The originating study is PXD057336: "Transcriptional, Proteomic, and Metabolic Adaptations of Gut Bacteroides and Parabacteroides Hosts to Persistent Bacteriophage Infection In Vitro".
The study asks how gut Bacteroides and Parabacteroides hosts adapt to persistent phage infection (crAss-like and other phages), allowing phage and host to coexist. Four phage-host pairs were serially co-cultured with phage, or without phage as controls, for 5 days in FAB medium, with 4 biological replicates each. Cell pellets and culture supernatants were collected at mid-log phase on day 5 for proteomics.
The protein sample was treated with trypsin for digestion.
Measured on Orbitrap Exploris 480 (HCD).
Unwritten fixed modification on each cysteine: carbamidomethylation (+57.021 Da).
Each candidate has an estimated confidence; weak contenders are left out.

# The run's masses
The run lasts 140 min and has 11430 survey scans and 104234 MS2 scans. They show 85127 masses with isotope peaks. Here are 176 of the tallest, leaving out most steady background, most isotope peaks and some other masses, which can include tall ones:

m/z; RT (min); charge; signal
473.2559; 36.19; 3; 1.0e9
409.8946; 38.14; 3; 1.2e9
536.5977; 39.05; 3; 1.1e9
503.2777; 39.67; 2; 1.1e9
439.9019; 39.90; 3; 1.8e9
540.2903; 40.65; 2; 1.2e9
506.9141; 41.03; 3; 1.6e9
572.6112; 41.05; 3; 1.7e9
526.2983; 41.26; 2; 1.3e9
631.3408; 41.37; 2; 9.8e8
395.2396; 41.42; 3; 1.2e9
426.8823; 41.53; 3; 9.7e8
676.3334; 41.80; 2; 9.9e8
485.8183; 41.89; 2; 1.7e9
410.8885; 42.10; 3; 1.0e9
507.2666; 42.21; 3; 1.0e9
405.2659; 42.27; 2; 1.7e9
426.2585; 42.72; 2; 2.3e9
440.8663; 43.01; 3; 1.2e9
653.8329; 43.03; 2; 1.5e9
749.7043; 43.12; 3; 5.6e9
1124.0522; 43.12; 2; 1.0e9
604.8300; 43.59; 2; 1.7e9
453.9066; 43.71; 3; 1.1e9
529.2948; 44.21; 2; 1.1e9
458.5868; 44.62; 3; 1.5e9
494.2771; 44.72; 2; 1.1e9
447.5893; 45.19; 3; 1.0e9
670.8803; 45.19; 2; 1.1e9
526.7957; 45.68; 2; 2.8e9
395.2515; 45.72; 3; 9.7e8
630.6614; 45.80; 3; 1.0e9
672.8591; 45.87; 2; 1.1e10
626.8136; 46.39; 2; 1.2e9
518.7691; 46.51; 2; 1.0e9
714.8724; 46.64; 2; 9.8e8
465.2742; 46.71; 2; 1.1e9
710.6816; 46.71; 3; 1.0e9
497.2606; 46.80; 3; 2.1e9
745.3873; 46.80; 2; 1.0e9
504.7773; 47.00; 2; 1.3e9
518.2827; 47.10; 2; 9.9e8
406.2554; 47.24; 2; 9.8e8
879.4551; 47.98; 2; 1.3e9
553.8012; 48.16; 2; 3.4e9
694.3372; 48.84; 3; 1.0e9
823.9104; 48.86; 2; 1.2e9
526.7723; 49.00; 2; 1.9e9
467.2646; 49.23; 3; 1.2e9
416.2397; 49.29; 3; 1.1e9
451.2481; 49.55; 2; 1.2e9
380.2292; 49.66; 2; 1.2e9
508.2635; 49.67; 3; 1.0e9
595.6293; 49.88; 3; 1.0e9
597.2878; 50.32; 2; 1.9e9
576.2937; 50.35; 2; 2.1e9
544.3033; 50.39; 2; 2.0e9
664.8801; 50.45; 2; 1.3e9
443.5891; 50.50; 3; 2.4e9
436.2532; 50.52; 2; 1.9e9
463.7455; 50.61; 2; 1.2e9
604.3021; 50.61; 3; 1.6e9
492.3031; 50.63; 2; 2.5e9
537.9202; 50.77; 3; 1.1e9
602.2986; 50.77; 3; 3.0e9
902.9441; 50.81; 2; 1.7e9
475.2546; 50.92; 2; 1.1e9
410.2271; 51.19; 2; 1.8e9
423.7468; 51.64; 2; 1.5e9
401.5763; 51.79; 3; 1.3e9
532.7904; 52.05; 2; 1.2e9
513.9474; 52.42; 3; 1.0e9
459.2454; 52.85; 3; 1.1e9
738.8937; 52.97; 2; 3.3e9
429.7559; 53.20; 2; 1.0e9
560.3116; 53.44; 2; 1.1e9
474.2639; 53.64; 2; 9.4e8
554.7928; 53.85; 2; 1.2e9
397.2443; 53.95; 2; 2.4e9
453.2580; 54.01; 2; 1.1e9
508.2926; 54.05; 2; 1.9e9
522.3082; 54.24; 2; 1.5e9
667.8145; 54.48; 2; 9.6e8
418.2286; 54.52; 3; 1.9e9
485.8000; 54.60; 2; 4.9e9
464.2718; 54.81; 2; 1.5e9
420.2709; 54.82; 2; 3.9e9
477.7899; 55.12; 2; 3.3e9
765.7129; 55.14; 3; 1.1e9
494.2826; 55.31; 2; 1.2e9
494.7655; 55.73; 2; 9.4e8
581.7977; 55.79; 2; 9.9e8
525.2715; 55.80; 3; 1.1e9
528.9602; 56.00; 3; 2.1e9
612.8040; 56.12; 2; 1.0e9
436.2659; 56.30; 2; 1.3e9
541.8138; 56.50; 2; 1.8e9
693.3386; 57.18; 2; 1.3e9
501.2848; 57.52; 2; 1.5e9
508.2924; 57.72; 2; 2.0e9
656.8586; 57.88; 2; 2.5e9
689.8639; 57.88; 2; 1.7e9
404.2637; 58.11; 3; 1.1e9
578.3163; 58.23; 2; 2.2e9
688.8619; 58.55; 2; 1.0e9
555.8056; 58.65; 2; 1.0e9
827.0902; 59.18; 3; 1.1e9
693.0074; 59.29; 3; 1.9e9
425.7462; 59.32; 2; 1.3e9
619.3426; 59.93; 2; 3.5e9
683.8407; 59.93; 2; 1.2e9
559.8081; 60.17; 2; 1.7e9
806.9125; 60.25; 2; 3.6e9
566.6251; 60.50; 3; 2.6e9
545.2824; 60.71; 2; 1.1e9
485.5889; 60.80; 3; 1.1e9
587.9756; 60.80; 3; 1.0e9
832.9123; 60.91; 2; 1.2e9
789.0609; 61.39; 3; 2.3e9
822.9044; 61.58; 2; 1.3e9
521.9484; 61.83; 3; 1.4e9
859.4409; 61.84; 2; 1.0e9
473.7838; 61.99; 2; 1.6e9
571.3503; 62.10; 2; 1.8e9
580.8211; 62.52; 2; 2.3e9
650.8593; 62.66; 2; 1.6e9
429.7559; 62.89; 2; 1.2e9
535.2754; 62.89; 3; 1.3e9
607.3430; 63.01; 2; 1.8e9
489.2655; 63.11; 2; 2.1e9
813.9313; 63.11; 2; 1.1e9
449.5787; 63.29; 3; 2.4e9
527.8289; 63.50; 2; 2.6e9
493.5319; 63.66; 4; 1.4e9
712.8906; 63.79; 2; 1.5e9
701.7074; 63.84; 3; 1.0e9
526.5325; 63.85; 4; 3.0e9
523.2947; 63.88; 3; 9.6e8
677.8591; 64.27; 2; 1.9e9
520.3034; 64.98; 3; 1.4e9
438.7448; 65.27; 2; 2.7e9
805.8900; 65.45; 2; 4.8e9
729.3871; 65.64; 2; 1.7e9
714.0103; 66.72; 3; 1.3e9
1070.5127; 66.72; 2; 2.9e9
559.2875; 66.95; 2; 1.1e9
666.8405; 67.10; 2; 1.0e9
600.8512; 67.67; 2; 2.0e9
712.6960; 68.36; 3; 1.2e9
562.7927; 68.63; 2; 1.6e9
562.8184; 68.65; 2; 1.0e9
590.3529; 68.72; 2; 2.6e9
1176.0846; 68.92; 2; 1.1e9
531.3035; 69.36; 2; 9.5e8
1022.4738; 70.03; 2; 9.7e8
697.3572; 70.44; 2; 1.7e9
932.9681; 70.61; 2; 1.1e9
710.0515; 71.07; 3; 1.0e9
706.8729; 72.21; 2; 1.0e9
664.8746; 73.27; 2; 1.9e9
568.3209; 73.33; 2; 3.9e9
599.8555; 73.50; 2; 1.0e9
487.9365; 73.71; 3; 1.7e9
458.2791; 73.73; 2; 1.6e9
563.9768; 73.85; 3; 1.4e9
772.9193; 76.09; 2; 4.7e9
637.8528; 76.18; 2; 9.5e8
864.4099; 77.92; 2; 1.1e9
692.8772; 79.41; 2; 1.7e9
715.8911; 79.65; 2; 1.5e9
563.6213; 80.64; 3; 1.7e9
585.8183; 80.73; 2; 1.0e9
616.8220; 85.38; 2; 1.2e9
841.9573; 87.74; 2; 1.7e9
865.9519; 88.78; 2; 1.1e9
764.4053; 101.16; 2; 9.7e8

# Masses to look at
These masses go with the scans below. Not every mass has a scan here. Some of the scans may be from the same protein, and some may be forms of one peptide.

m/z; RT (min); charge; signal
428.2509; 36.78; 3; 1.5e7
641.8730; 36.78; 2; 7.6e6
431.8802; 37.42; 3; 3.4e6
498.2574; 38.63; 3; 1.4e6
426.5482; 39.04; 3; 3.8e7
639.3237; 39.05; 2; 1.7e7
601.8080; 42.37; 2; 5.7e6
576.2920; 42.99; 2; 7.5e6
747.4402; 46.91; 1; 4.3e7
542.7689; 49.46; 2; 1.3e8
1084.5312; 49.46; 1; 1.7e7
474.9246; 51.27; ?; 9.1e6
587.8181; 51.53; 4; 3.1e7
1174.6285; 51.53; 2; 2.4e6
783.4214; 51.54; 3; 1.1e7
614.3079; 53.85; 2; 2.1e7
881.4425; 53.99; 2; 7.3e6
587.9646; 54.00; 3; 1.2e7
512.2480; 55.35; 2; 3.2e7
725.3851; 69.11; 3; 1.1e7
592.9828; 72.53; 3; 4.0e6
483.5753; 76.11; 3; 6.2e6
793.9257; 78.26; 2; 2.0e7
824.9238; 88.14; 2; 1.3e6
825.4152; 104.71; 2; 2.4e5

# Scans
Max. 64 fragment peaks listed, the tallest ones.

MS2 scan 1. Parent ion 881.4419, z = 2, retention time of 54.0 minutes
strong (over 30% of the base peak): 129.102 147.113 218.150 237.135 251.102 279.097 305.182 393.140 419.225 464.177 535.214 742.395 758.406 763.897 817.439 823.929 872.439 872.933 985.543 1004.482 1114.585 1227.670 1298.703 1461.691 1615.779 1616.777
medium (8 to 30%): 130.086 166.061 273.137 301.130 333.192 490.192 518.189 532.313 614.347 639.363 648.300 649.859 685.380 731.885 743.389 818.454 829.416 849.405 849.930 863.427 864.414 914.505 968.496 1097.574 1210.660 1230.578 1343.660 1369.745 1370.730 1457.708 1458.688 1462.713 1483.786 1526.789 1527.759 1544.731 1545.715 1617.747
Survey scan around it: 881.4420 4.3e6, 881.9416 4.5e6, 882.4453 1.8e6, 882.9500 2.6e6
Rank 1: DYNAALEARPEINSAK
Conf.: confident
Peaks accounted for: 129.102 y1-H2O+; 130.086 y1-NH3+; 147.113 y1+; 218.150 y2+; 251.102 a2+; 279.097 b2+; 305.182 y3+; 393.140 b3+; 419.225 y4+; 464.177 b4+; 518.189 b5-NH3+; 532.313 y5+; 535.214 b5+; 648.300 b6+; 649.859 y12++; 685.380 y13++; 742.395 y14++; 758.406 y7+; 823.929 y15++; 872.439 parent-H2O++; 872.933 parent-NH3++; 914.505 y8+; 985.543 y9+; 1004.482 b9+; 1114.585 y10+; 1227.670 y11+; 1230.578 b11+; 1298.703 y12+; 1343.660 b12+; 1369.745 y13+; 1457.708 b13+; 1483.786 y14+; 1544.731 b14+; 1615.779 b15+; 1616.777 b15+ 13C

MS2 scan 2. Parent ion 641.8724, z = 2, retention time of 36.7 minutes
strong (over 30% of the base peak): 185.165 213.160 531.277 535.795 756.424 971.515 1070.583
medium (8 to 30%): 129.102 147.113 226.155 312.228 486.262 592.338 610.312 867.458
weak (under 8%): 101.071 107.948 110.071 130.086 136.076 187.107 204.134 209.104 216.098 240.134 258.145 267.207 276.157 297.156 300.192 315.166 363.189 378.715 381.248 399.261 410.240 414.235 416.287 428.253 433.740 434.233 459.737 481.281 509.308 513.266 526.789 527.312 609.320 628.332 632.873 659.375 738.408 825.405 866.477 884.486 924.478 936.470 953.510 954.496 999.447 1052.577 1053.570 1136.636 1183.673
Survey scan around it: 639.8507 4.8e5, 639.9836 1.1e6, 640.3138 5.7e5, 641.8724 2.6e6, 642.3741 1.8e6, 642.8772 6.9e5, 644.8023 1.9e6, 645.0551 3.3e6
Rank 1: VLVSQPKPASEK
Conf.: confident
Peaks accounted for: 101.071 imm(Q); 129.102 y1-H2O+; 130.086 y1-NH3+; 147.113 y1+; 185.165 a2+; 187.107 VS internal; 213.160 b2+; 216.098 SQ internal; 226.155 PK internal; 258.145 y2-H2O+; 276.157 y2+; 297.156 VSQ-H2O internal; 300.192 LVS internal; 312.228 b3+; 315.166 VSQ internal; 363.189 y3+; 378.715 y7++; 381.248 b4-H2O+; 399.261 b4+; 428.253 LVSQ internal; 433.740 y8-H2O++; 486.262 y9++; 509.308 b5-H2O+; 513.266 y5-H2O+; 526.789 y10-H2O++; 531.277 y5+; 535.795 y10++; 592.338 y11++; 632.873 parent-H2O++; 659.375 y6+; 738.408 y7-H2O+; 756.424 y7+; 866.477 y8-H2O+; 867.458 y8-NH3+; 884.486 y8+; 953.510 y9-H2O+; 954.496 y9-NH3+; 971.515 y9+; 1052.577 y10-H2O+; 1070.583 y10+; 1136.636 b11+; 1183.673 y11+

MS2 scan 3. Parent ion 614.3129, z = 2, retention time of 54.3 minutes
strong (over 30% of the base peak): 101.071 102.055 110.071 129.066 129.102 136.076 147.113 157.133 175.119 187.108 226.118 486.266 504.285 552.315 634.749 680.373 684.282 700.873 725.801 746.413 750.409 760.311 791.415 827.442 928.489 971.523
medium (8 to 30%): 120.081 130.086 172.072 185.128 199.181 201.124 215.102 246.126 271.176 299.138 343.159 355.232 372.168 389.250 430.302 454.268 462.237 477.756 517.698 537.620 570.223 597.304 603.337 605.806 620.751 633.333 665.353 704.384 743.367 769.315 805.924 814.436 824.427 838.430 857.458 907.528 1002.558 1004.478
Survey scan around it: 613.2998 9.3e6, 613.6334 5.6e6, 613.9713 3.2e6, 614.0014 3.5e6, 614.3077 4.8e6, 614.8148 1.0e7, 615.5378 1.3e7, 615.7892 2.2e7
Rank 1: GNQTFQYTIR
Conf.: probable
Peaks accounted for: 101.071 imm(Q); 120.081 imm(F); 136.076 imm(Y); 172.072 b2+; 175.119 y1+; 271.176 y2-NH3+; 389.250 y3+; 552.315 y4+; 680.373 y5+; 827.442 y6+; 928.489 y7+

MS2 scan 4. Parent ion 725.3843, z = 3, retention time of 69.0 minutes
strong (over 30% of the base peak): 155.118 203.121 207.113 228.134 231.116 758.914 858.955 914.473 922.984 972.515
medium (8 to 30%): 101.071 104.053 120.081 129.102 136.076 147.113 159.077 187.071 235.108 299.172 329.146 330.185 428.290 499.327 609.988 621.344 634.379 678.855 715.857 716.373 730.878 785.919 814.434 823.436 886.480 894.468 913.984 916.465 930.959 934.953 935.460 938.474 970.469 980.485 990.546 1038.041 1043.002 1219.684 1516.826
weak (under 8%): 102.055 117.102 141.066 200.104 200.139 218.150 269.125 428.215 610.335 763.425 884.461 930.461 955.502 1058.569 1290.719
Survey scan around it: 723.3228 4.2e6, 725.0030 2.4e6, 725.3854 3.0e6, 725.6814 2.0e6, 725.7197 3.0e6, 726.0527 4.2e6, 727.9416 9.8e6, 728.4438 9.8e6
Rank 1: VMVQAEPEATKNLESLSSIK
Conf.: confident
Peaks accounted for: 101.071 imm(Q); 102.055 imm(E); 104.053 imm(M); 129.102 y1-H2O+; 147.113 y1+; 200.104 QA internal; 200.139 VQ-CO internal; 203.121 a2+; 228.134 VQ internal; 231.116 b2+; 299.172 VQA internal; 329.146 QAE internal; 330.185 b3+; 428.215 VQAE internal; 634.379 y6+; 758.914 y14++; 763.425 y7+; 814.434 y15-H2O++; 823.436 y15++; 858.955 y16++; 913.984 y17-H2O++; 922.984 y17++; 972.515 y18++; 990.546 y9+; 1038.041 y19++; 1219.684 y11+; 1290.719 y12+; 1516.826 y14+

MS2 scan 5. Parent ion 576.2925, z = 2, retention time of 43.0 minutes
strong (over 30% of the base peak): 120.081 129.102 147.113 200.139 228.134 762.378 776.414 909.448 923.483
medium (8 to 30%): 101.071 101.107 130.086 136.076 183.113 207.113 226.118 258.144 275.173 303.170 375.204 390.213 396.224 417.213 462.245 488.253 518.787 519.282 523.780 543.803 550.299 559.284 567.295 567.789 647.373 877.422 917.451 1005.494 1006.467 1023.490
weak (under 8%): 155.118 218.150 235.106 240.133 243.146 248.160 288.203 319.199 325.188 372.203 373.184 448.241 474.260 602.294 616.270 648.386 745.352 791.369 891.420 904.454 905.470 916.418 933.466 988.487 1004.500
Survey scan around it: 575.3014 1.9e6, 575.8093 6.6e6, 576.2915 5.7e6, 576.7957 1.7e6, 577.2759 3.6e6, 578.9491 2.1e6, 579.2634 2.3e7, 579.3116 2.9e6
Rank 1: KNFPDFQQK
Conf.: probable
Peaks accounted for: 101.071 imm(Q); 101.107 a1+; 120.081 imm(F); 129.102 y1-H2O+; 130.086 y1-NH3+; 147.113 y1+; 226.118 b2-NH3+; 243.146 b2+; 258.144 y2-NH3+; 275.173 y2+; 372.203 b3-H2O+; 373.184 b3-NH3+; 390.213 b3+; 550.299 y4+; 567.295 parent-H2O++; 602.294 b5+; 616.270 PDFQQ internal; 745.352 y6-NH3+; 762.378 y6+; 877.422 b7+; 909.448 y7+; 1006.467 y8-NH3+; 1023.490 y8+
Probably mixed in: NLFEKAETAK (2+), giving 218.150 y2+; 228.134 b2+; 319.199 y3+; 375.204 b3+; 448.241 y4+; 647.373 y6+; 776.414 y7+; 923.483 y8+; 933.466 b8+; 1004.500 b9+

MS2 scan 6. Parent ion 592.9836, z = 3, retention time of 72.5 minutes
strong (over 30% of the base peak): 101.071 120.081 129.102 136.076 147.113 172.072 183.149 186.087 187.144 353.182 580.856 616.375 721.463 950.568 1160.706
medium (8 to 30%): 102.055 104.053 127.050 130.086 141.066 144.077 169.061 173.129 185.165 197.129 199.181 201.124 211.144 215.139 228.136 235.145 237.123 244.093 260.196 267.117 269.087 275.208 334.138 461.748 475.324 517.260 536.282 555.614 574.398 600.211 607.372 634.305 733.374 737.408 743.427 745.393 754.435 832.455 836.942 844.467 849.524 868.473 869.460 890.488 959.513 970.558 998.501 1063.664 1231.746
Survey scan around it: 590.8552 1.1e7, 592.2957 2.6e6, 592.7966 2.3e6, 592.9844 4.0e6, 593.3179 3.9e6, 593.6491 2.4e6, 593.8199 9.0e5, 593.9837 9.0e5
Rank 1: NGNEMAPITQFVSIKK
Conf.: confident
Peaks accounted for: 101.071 imm(Q); 102.055 imm(E); 104.053 imm(M); 120.081 imm(F); 129.102 y1-H2O+; 130.086 y1-NH3+; 144.077 a2+; 147.113 y1+; 172.072 b2+; 173.129 SI-CO internal; 183.149 PI-CO internal; 187.144 IT-CO internal; 197.129 IT-H2O internal; 201.124 SI internal; 211.144 PI internal; 215.139 IT internal; 244.093 NE internal; 269.087 b3-NH3+; 275.208 y2+; 475.324 y4+; 574.398 y5+; 580.856 y10++; 600.211 b6-NH3+; 607.372 y11-H2O++; 616.375 y11++; 721.463 y6+; 737.408 y13-H2O++; 849.524 y7+; 950.568 y8+; 1160.706 y10+; 1231.746 y11+

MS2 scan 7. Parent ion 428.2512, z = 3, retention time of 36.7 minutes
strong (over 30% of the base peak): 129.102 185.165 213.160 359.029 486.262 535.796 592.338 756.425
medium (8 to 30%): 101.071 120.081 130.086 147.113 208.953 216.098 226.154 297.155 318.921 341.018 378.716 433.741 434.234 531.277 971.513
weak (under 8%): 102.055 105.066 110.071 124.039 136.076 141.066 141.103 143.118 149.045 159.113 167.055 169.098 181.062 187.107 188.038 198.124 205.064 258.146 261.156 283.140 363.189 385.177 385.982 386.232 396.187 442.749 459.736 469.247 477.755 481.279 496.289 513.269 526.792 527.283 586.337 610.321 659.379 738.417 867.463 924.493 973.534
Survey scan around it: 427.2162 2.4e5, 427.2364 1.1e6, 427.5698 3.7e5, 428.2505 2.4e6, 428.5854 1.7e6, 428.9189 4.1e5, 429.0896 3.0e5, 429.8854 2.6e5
Same neutral mass as scan 2, in a different charge state and at about the same time. Shared peaks include that scan's y5+, y6+, y7+, y7++, y9+, y9++, y10++ and y11++.
Rank 1: VLVSQPKPASEK
Conf.: confident
Peaks accounted for: 101.071 imm(Q); 102.055 imm(E); 129.102 y1-H2O+; 130.086 y1-NH3+; 141.103 PA-CO internal; 147.113 y1+; 159.113 VS-CO internal; 169.098 PA internal; 185.165 a2+; 187.107 VS internal; 213.160 b2+; 216.098 SQ internal; 226.154 PK internal; 258.146 y2-H2O+; 363.189 y3+; 378.716 y7++; 433.741 y8-H2O++; 434.234 y8-NH3++; 442.749 y8++; 481.279 PKPAS internal; 486.262 y9++; 513.269 y5-H2O+; 526.792 y10-H2O++; 527.283 y10-NH3++; 531.277 y5+; 535.796 y10++; 592.338 y11++; 610.321 PKPASE internal; 659.379 y6+; 738.417 y7-H2O+; 756.425 y7+; 867.463 y8-NH3+; 971.513 y9+

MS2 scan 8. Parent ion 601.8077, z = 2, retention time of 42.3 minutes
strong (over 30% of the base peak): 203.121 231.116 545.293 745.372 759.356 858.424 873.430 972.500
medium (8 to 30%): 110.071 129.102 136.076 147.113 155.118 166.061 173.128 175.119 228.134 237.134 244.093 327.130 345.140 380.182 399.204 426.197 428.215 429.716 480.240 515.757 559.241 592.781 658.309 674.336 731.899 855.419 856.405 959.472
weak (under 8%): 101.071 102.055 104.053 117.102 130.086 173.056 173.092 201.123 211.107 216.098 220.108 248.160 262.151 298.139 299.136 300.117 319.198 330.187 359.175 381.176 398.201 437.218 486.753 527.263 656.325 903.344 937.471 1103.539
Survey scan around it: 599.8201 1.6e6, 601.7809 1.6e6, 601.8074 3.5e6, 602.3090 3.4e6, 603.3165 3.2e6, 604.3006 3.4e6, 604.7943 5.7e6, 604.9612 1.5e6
Compared with scan 4, the neutral mass is about 971.53 Da lighter. The peaks in common include scan 4's b2+, b3+ and y1+. Moved by the same mass, divided by the ion's charge: that scan's y11+ to 248.160 (y2+ here), y14+ to 545.293 (y5+ here), y17++ to 437.218 (y8++ here), y18++ to 486.753 (y9++ here).
Rank 1: VMVQAEPEATK
Conf.: confident
Peaks accounted for: 101.071 imm(Q); 102.055 imm(E); 104.053 imm(M); 129.102 y1-H2O+; 130.086 y1-NH3+; 147.113 y1+; 173.092 AT internal; 203.121 a2+; 228.134 VQ internal; 231.116 b2+; 248.160 y2+; 298.139 AEP internal; 319.198 y3+; 330.187 b3+; 359.175 MVQ internal; 426.197 QAEP internal; 428.215 y8-H2O++; 437.218 y8++; 486.753 y9++; 545.293 y5+; 656.325 y6-H2O+; 674.336 y6+; 745.372 y7+; 855.419 y8-H2O+; 856.405 y8-NH3+; 873.430 y8+; 972.500 y9+; 1103.539 y10+

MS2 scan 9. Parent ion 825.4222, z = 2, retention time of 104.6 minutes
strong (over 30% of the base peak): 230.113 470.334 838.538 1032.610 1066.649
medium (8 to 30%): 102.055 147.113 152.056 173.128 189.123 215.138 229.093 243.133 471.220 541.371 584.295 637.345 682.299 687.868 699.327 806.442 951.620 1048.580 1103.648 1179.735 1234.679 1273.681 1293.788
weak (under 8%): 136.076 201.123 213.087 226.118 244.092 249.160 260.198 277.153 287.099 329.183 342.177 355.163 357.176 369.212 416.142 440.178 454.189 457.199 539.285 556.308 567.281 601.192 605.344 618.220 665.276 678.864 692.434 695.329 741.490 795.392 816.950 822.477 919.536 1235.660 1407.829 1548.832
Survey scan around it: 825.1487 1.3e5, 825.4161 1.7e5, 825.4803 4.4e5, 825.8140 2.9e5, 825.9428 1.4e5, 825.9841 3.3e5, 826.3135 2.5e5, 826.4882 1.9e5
Rank 1: NGDEMAPITQFVSIK
Conf.: probable
Peaks accounted for: 102.055 imm(E); 147.113 y1+; 260.198 y2+; 287.099 b3+; 416.142 b4+; 601.192 b6-NH3+; 618.220 b6+; 822.477 y7+; 1032.610 y9+; 1103.648 y10+; 1234.679 y11+
Probably mixed in: IENNIDIPSLAPLIK (2+), giving 243.133 b2+; 357.176 b3+; 470.334 y4+; 471.220 b4+; 541.371 y5+; 699.327 b6+; 741.490 y7+; 838.538 y8+; 951.620 y9+; 1066.649 y10+; 1179.735 y11+; 1293.788 y12+; 1407.829 y13+

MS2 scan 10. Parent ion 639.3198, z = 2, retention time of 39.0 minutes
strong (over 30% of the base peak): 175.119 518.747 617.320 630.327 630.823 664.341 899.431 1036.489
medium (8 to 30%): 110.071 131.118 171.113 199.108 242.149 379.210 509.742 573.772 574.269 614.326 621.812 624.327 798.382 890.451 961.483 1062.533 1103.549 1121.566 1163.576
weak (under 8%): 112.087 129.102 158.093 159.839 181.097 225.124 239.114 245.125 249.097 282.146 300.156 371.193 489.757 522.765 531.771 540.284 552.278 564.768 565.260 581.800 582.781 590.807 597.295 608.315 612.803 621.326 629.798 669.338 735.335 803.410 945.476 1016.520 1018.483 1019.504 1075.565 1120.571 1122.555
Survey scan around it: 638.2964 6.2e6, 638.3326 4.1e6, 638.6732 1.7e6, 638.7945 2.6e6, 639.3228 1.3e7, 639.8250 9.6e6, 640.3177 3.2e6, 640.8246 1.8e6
Rank 1: IQHTETVMYR
Conf.: confident
Peaks accounted for: 110.071 imm(H); 112.087 imm(R-NH3); 158.093 y1-NH3+; 175.119 y1+; 225.124 b2-NH3+; 242.149 b2+; 379.210 b3+; 509.742 y8-H2O++; 518.747 y8++; 573.772 y9-H2O++; 574.269 y9-NH3++; 582.781 y9++; 669.338 y5+; 798.382 y6+; 899.431 y7+; 1018.483 y8-H2O+; 1036.489 y8+

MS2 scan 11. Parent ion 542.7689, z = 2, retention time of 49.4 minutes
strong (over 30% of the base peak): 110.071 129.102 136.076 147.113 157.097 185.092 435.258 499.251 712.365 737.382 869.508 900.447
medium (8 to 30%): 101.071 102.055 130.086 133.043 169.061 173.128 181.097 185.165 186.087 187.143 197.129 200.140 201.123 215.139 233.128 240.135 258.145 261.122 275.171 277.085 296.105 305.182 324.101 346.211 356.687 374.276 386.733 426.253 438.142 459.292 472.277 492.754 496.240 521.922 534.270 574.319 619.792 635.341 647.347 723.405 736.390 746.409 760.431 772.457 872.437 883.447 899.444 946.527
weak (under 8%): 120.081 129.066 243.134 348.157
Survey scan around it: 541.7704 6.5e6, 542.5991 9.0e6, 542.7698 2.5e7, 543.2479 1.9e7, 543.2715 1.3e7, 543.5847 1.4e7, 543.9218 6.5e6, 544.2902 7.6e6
Rank 1: SPYYDIAQK
Conf.: confident
Peaks accounted for: 101.071 imm(Q); 129.102 y1-H2O+; 130.086 y1-NH3+; 136.076 imm(Y); 147.113 y1+; 157.097 a2+; 185.092 b2+; 258.145 y2-NH3+; 275.171 y2+; 346.211 y3+; 348.157 b3+; 459.292 y4+; 499.251 y8++; 574.319 y5+; 737.382 y6+; 900.447 y7+

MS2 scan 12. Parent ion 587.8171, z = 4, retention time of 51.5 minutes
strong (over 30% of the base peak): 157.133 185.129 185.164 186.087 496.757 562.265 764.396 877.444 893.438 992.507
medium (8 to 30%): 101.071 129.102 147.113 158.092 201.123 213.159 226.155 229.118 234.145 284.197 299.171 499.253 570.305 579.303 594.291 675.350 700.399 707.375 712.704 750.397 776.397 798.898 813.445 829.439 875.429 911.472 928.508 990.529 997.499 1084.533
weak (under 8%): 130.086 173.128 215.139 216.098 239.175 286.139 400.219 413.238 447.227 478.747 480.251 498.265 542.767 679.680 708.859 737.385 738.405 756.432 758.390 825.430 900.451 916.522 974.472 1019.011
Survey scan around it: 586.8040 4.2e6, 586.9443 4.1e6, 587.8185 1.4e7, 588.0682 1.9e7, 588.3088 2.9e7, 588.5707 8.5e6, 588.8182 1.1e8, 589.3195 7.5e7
Against scan 7, the neutral mass is about 1065.51 Da heavier. Recurring here: scan 7's b2+ and y1+. Shifted by that mass, divided by the ion's charge: that scan's y7++ to 911.472 (y16++ here), y9++ to 1019.011 (y18++ here).
Rank 1: VLVSQPKPASEKSPYYDIAQK
Conf.: confident
Peaks accounted for: 101.071 imm(Q); 129.102 y1-H2O+; 130.086 y1-NH3+; 147.113 y1+; 185.164 a2+; 213.159 b2+; 499.253 y8++; 542.767 y9++; 679.680 y18+++; 712.704 y19+++; 737.385 y6+; 750.397 y20+++; 798.898 y14++; 900.451 y7+; 911.472 y16++; 997.499 y8+; 1019.011 y18++; 1084.533 y9+
Probably mixed in: AIVEGINM[+15.9949]VSK (2+), giving 185.129 b2+; 234.145 y2+; 284.197 b3+; 413.238 b4+; 480.251 y4+; 594.291 y5+; 707.375 y6+; 764.396 y7+; 893.438 y8+; 992.507 y9+

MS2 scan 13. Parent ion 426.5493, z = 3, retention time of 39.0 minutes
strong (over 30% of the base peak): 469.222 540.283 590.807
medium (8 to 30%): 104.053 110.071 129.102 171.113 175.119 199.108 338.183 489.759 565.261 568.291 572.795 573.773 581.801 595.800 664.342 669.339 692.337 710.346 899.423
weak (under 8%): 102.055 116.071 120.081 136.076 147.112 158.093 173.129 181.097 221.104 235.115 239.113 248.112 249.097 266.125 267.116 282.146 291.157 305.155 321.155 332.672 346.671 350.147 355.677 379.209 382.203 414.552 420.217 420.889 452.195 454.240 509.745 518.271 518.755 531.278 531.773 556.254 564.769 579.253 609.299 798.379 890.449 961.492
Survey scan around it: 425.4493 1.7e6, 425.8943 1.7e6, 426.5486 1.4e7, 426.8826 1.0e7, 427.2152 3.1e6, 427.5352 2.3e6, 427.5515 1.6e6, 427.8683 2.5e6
Same neutral mass as scan 10, in a different charge state and at about the same time. Recurring here: scan 10's b3+, y1+, y5+, y6+ and y7+.
Rank 1: IQHTETVMYR
Conf.: confident
Peaks accounted for: 102.055 imm(E); 104.053 imm(M); 110.071 imm(H); 136.076 imm(Y); 158.093 y1-NH3+; 175.119 y1+; 235.115 y3++; 305.155 b5++; 321.155 y2-NH3+; 338.183 y2+; 346.671 b6-H2O++; 355.677 b6++; 379.209 b3+; 452.195 y3-NH3+; 469.222 y3+; 509.745 y8-H2O++; 568.291 y4+; 573.773 y9-H2O++; 609.299 b5+; 669.339 y5+; 692.337 b6-H2O+; 710.346 b6+; 798.379 y6+; 899.423 y7+

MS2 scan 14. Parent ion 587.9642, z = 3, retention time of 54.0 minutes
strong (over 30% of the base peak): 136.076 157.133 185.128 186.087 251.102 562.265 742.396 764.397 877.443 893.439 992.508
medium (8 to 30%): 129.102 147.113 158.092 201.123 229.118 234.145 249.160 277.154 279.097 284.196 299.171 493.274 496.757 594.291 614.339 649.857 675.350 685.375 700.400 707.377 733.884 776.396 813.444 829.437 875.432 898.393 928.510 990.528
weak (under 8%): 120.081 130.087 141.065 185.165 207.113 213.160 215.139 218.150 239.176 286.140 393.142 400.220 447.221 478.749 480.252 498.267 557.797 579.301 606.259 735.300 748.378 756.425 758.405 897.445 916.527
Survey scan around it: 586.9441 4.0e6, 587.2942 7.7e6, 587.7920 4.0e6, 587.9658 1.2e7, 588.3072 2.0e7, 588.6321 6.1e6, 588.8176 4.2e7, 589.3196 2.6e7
The same neutral mass as scan 1, in a different charge state and at about the same time. Recurring here: scan 1's b2+, b3+, y1+, y2+, y7+, y12++, y13++ and y14++.
Rank 1: DYNAALEARPEINSAK
Conf.: confident
Peaks accounted for: 129.102 y1-H2O+; 130.087 y1-NH3+; 136.076 imm(Y); 147.113 y1+; 201.123 y2-NH3+; 218.150 y2+; 251.102 a2+; 279.097 b2+; 393.142 b3+; 493.274 y9++; 557.797 y10++; 614.339 y11++; 649.857 y12++; 685.375 y13++; 733.884 y14-NH3++; 742.396 y14++; 758.405 y7+
Probably mixed in: AIVEGINM[+15.9949]VSK (2+), giving 185.128 b2+; 234.145 y2+; 284.196 b3+; 480.252 y4+; 594.291 y5+; 707.377 y6+; 764.397 y7+; 893.439 y8+; 992.508 y9+

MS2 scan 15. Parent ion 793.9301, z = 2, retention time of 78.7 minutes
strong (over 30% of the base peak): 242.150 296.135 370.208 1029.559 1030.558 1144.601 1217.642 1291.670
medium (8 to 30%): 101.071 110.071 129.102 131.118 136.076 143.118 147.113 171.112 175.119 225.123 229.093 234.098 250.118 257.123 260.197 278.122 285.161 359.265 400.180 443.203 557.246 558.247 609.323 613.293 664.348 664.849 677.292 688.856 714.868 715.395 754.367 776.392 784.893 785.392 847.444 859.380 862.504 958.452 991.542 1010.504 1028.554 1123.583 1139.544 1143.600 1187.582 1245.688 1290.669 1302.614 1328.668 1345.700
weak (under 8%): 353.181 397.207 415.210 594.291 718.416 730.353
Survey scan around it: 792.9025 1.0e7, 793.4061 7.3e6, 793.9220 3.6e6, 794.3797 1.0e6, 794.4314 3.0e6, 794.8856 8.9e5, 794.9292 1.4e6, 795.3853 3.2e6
Rank 1: LQQPEEFENIVIK
Conf.: probable
Peaks accounted for: 101.071 imm(Q); 129.102 y1-H2O+; 147.113 y1+; 225.123 b2-NH3+; 242.150 b2+; 260.197 y2+; 353.181 b3-NH3+; 359.265 y3+; 370.208 b3+; 609.323 y10++; 664.348 y11-H2O++; 664.849 y11-H2O++ 13C; 862.504 y7+; 991.542 y8+; 1217.642 y10+; 1328.668 y11-NH3+; 1345.700 y11+
Probably mixed in: GTHFNPVDLVCAVR (2+), giving 175.119 y1+; 296.135 b3+; 443.203 b4+; 557.246 b5+; 1028.554 y9+

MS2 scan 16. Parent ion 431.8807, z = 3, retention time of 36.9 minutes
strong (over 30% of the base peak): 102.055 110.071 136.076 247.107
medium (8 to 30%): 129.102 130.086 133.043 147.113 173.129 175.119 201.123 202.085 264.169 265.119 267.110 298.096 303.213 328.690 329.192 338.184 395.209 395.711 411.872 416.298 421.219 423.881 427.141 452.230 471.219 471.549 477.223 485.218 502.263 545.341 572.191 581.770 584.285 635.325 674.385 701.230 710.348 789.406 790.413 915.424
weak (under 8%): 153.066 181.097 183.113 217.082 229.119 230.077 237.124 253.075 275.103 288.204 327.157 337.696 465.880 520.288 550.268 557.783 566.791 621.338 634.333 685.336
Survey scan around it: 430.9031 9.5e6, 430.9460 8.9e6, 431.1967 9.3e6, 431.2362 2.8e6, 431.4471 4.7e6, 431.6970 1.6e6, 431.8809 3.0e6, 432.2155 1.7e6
Against scan 13, this peptide measures about 15.99 Da heavier. The peaks in common include scan 13's b6+, y1+ and y2+. Moved by the same mass: scan 13's y3+ to 485.218, y4+ to 584.285, y5+ to 685.336, y7+ to 915.424.
Rank 1: IQHTETVM[+15.9949]YR
Conf.: confident
Peaks accounted for: 102.055 imm(E); 110.071 imm(H); 136.076 imm(Y); 175.119 y1+; 338.184 y2+; 421.219 y3-CH4SO+; 485.218 y3+; 520.288 y4-CH4SO+; 581.770 y9-H2O++; 584.285 y4+; 621.338 y5-CH4SO+; 685.336 y5+; 710.348 b6+; 915.424 y7+
Probably mixed in: EYCHEVNDEELRK (4+), giving 147.113 y1+; 303.213 y2+; 416.298 y3+; 545.341 y4+; 674.385 y5+; 789.406 y6+

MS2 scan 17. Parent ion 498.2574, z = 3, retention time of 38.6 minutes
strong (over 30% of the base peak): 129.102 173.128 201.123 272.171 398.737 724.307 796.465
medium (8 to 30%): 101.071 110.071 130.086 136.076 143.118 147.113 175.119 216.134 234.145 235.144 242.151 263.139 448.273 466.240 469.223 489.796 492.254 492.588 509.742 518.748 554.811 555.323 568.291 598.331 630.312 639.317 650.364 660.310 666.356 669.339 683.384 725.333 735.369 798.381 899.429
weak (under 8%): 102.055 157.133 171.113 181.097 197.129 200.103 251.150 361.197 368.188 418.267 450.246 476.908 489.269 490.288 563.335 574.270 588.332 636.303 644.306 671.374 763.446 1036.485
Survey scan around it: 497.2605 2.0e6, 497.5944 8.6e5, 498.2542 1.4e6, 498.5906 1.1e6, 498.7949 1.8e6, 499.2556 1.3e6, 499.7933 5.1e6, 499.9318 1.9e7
Relative to scan 13, the neutral mass is about 215.12 Da heavier. Shared peaks include that scan's y1+, y3+, y4+, y5+, y6+ and y7+.
Rank 1: SKIQHTETVMYR
Conf.: confident
Peaks accounted for: 101.071 imm(Q); 102.055 imm(E); 110.071 imm(H); 136.076 imm(Y); 175.119 y1+; 216.134 b2+; 469.223 y3+; 492.254 parent-H2O+++; 492.588 parent-H2O+++ 13C; 509.742 y8-H2O++; 518.748 y8++; 568.291 y4+; 630.312 y10-H2O++; 639.317 y10++; 669.339 y5+; 798.381 y6+; 899.429 y7+; 1036.485 y8+
Probably mixed in: TVLQHAISK (2+), giving 147.113 y1+; 201.123 b2+; 234.145 y2+; 418.267 y4+; 555.323 y5+; 650.364 b6+; 683.384 y6+; 763.446 b7+; 796.465 y7+

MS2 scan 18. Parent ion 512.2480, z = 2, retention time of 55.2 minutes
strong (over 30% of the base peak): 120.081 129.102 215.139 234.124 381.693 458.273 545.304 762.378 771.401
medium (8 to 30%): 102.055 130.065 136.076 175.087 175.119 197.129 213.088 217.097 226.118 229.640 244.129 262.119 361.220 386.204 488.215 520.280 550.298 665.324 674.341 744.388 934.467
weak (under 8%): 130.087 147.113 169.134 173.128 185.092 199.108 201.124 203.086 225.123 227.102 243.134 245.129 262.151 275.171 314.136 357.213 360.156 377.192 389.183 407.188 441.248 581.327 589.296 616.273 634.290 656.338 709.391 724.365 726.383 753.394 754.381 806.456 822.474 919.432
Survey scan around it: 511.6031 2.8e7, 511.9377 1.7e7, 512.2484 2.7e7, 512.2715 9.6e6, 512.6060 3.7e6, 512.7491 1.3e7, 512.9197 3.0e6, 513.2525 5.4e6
Compared with scan 5, this peptide measures about 128.09 Da lighter. Recurring here: scan 5's y1+, y2+, y4+ and y6+. Shifted by that mass: scan 5's b3+ to 262.119 (b2+ here).
Rank 1: NFPDFQQK
Conf.: confident
Peaks accounted for: 120.081 imm(F); 129.102 y1-H2O+; 130.087 y1-NH3+; 147.113 y1+; 234.124 a2+; 262.119 b2+; 275.171 y2+; 360.156 FPD internal; 381.693 y6++; 386.204 y3-NH3+; 488.215 PDFQ internal; 550.298 y4+; 616.273 PDFQQ internal; 665.324 y5+; 762.378 y6+
Probably mixed in: ELLDKYPESPVSR (3+), giving 175.119 y1+; 243.134 b2+; 262.151 y2+; 361.220 y3+; 458.273 y4+; 545.304 y5+; 771.401 y7+; 934.467 y8+

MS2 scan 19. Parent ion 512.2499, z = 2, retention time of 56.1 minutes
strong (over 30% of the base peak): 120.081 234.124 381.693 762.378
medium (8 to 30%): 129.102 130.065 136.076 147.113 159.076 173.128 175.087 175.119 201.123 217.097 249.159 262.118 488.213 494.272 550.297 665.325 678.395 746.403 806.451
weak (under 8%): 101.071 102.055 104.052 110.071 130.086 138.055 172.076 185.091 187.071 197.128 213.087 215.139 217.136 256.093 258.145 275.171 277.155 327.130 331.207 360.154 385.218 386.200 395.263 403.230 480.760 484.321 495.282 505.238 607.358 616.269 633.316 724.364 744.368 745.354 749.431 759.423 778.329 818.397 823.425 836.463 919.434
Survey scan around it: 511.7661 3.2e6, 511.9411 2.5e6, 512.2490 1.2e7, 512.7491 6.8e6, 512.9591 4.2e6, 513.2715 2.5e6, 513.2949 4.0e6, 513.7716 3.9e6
The same precursor as scan 18. The peaks in common include scan 18's b2+, y1+, y2+, y4+, y5+, y6+ and y6++.
Rank 1: NFPDFQQK
Conf.: confident
Peaks accounted for: 101.071 imm(Q); 120.081 imm(F); 129.102 y1-H2O+; 130.086 y1-NH3+; 147.113 y1+; 185.091 PD-CO internal; 213.087 PD internal; 234.124 a2+; 258.145 y2-NH3+; 262.118 b2+; 275.171 y2+; 360.154 FPD internal; 381.693 y6++; 385.218 y3-H2O+; 386.200 y3-NH3+; 403.230 y3+; 488.213 PDFQ internal; 550.297 y4+; 616.269 PDFQQ internal; 665.325 y5+; 744.368 y6-H2O+; 745.354 y6-NH3+; 762.378 y6+
Probably mixed in: DASAALYGVR (2+), giving 175.119 y1+; 187.071 b2+; 331.207 y3+; 494.272 y4+; 607.358 y5+; 678.395 y6+; 749.431 y7+; 836.463 y8+

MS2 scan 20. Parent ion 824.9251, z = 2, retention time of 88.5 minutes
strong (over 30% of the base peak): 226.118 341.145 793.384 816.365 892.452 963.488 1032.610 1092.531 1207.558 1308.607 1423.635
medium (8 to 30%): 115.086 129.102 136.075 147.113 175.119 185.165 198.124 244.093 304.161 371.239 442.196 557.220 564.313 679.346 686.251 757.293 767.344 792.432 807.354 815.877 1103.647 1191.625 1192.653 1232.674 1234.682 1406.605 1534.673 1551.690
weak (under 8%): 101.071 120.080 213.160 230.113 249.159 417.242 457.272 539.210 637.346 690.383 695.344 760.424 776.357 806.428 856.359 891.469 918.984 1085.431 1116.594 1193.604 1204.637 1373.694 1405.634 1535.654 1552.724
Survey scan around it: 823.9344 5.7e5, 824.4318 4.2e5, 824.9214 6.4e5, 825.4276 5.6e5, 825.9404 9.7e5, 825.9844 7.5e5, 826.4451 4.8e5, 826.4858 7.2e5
Against scan 6, this peptide measures about 128.09 Da lighter. Shared peaks include that scan's y1+. Shifted by that mass: that scan's y10+ to 1032.610 (y9+ here), y11+ to 1103.647 (y10+ here).
Rank 1: NGNEMAPITQFVSIK
Conf.: probable
Peaks accounted for: 101.071 imm(Q); 120.080 imm(F); 129.102 y1-H2O+; 147.113 y1+; 1032.610 y9+; 1103.647 y10+; 1234.682 y11+

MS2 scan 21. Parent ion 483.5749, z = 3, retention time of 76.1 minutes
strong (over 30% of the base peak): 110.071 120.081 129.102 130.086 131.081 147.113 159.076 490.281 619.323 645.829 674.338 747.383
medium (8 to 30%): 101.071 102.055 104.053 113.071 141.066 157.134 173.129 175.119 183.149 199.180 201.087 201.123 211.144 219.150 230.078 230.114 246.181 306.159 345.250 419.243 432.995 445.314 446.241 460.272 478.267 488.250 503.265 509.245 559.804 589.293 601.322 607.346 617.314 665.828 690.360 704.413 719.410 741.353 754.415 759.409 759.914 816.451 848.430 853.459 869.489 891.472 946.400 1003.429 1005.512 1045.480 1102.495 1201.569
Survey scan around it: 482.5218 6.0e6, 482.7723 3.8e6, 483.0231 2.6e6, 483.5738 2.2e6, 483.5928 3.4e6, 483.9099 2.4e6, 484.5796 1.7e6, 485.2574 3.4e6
Rank 1: TGGDLNHFFDVVK
Conf.: confident
Peaks accounted for: 110.071 imm(H); 120.081 imm(F); 129.102 y1-H2O+; 130.086 y1-NH3+; 131.081 a2+; 141.066 b2-H2O+; 147.113 y1+; 159.076 b2+; 173.129 y3++; 230.078 GGD internal; 246.181 y2+; 345.250 y3+; 446.241 y7++; 460.272 y4+; 503.265 y8++; 559.804 y9++; 607.346 y5+; 617.314 y10++; 645.829 y11++; 665.828 y12-NH3++; 674.338 y12++; 754.415 y6+; 891.472 y7+; 1005.512 y8+

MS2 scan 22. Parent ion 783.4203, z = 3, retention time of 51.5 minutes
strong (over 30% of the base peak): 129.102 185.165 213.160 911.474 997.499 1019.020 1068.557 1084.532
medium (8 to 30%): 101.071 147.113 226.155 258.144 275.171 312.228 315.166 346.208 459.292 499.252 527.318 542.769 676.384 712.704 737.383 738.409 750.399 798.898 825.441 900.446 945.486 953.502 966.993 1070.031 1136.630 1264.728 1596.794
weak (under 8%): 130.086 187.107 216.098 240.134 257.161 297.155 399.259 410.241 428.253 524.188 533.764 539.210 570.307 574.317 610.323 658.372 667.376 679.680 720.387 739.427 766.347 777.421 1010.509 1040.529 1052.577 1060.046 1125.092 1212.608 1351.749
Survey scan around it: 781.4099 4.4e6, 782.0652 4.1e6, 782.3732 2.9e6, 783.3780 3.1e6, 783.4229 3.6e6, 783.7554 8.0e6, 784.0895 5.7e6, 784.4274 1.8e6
Same neutral mass as scan 12, in a different charge state and at about the same time. Shared peaks include that scan's y9+, y9++, y14++, y16++, y18++, y18+++, y19+++ and y20+++.
Rank 1: VLVSQPKPASEKSPYYDIAQK
Conf.: confident
Peaks accounted for: 101.071 imm(Q); 129.102 y1-H2O+; 130.086 y1-NH3+; 147.113 y1+; 185.165 a2+; 187.107 VS internal; 213.160 b2+; 216.098 SQ internal; 226.155 PK internal; 257.161 y2-H2O+; 258.144 y2-NH3+; 275.171 y2+; 297.155 VSQ-H2O internal; 312.228 b3+; 315.166 VSQ internal; 346.208 y3+; 399.259 b4+; 428.253 LVSQ internal; 459.292 y4+; 499.252 y8++; 527.318 b5+; 533.764 y9-H2O++; 539.210 PYYD internal; 542.769 y9++; 574.317 y5+; 610.323 PKPASE internal; 667.376 b13-H2O++; 676.384 b13++; 679.680 y18+++; 712.704 y19+++; 737.383 y6+; 750.399 y20+++; 777.421 parent-H2O+++; 798.898 y14++; 900.446 y7+; 911.474 y16++; 945.486 b17++; 966.993 y17-NH3++; 997.499 y8+; 1010.509 y18-NH3++; 1019.020 y18++; 1060.046 y19-NH3++; 1068.557 y19++; 1084.532 y9+; 1125.092 y20++; 1136.630 b11+; 1264.728 b12+; 1351.749 b13+; 1596.794 y14+

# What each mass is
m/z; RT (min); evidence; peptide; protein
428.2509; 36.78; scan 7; VLVSQPKPASEK; Uroporphyrinogen-III synthase (A0A3E4IJI4)
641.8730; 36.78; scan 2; VLVSQPKPASEK; Uroporphyrinogen-III synthase (A0A3E4IJI4)
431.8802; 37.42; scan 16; IQHTETVM[+15.9949]YR; Uroporphyrinogen-III synthase (A0A3E4IJI4)
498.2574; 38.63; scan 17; SKIQHTETVMYR; Uroporphyrinogen-III synthase (A0A3E4IJI4)
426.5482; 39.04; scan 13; IQHTETVMYR; Uroporphyrinogen-III synthase (A0A3E4IJI4)
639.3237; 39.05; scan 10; IQHTETVMYR; Uroporphyrinogen-III synthase (A0A3E4IJI4)
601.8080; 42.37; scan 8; VMVQAEPEATK; Efflux pump membrane transporter BepE (A0A6N2X0J3)
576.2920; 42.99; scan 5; KNFPDFQQK; Uroporphyrinogen-III synthase (A0A3E4IJI4)
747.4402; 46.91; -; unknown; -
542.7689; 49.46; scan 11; SPYYDIAQK; Uroporphyrinogen-III synthase (A0A3E4IJI4)
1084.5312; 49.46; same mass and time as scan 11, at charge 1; SPYYDIAQK; Uroporphyrinogen-III synthase (A0A3E4IJI4)
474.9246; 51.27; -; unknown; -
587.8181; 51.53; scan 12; VLVSQPKPASEKSPYYDIAQK; Uroporphyrinogen-III synthase (A0A3E4IJI4)
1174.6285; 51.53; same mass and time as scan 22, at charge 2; VLVSQPKPASEKSPYYDIAQK; Uroporphyrinogen-III synthase (A0A3E4IJI4)
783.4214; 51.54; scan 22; VLVSQPKPASEKSPYYDIAQK; Uroporphyrinogen-III synthase (A0A3E4IJI4)
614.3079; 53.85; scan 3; GNQTFQYTIR; Efflux pump membrane transporter BepE (A0A6N2X0J3)
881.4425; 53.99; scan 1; DYNAALEARPEINSAK; Efflux pump membrane transporter BepE (A0A6N2X0J3)
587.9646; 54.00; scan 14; DYNAALEARPEINSAK; Efflux pump membrane transporter BepE (A0A6N2X0J3)
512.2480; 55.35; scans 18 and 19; NFPDFQQK; Uroporphyrinogen-III synthase (A0A3E4IJI4)
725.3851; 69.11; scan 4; VMVQAEPEATKNLESLSSIK; Efflux pump membrane transporter BepE (A0A6N2X0J3)
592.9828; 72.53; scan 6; NGNEMAPITQFVSIKK; Efflux pump membrane transporter BepE (A0A6N2X0J3)
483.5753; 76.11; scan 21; TGGDLNHFFDVVK; Efflux pump membrane transporter BepE (A0A6N2X0J3)
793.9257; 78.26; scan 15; LQQPEEFENIVIK; Efflux pump membrane transporter BepE (A0A6N2X0J3)
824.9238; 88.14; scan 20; NGNEMAPITQFVSIK; Efflux pump membrane transporter BepE (A0A6N2X0J3)
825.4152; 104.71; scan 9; NGDEMAPITQFVSIK; Efflux pump membrane transporter BepE (A0A6N2X0J3) (or a close relative)

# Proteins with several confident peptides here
- Scans 1, 3, 4, 6, 8, 9, 14, 15, 20 and 21: 9 peptides of Efflux pump membrane transporter BepE (bepE_5, A0A6N2X0J3, Bacteroides intestinalis). These scans cover residues 224-233, 238-250, 687-715, 769-788 and 791-806 of its 1070 residues. 1 of the peptides could also come from a close relative.
- Scans 2, 5, 7, 10, 11, 12, 13, 16, 17, 18, 19 and 22: 7 peptides of Uroporphyrinogen-III synthase (DW712_23340, A0A3E4IJI4, Bacteroides intestinalis). These scans cover residues 6-26, 152-163 and 193-201 of its 250 residues.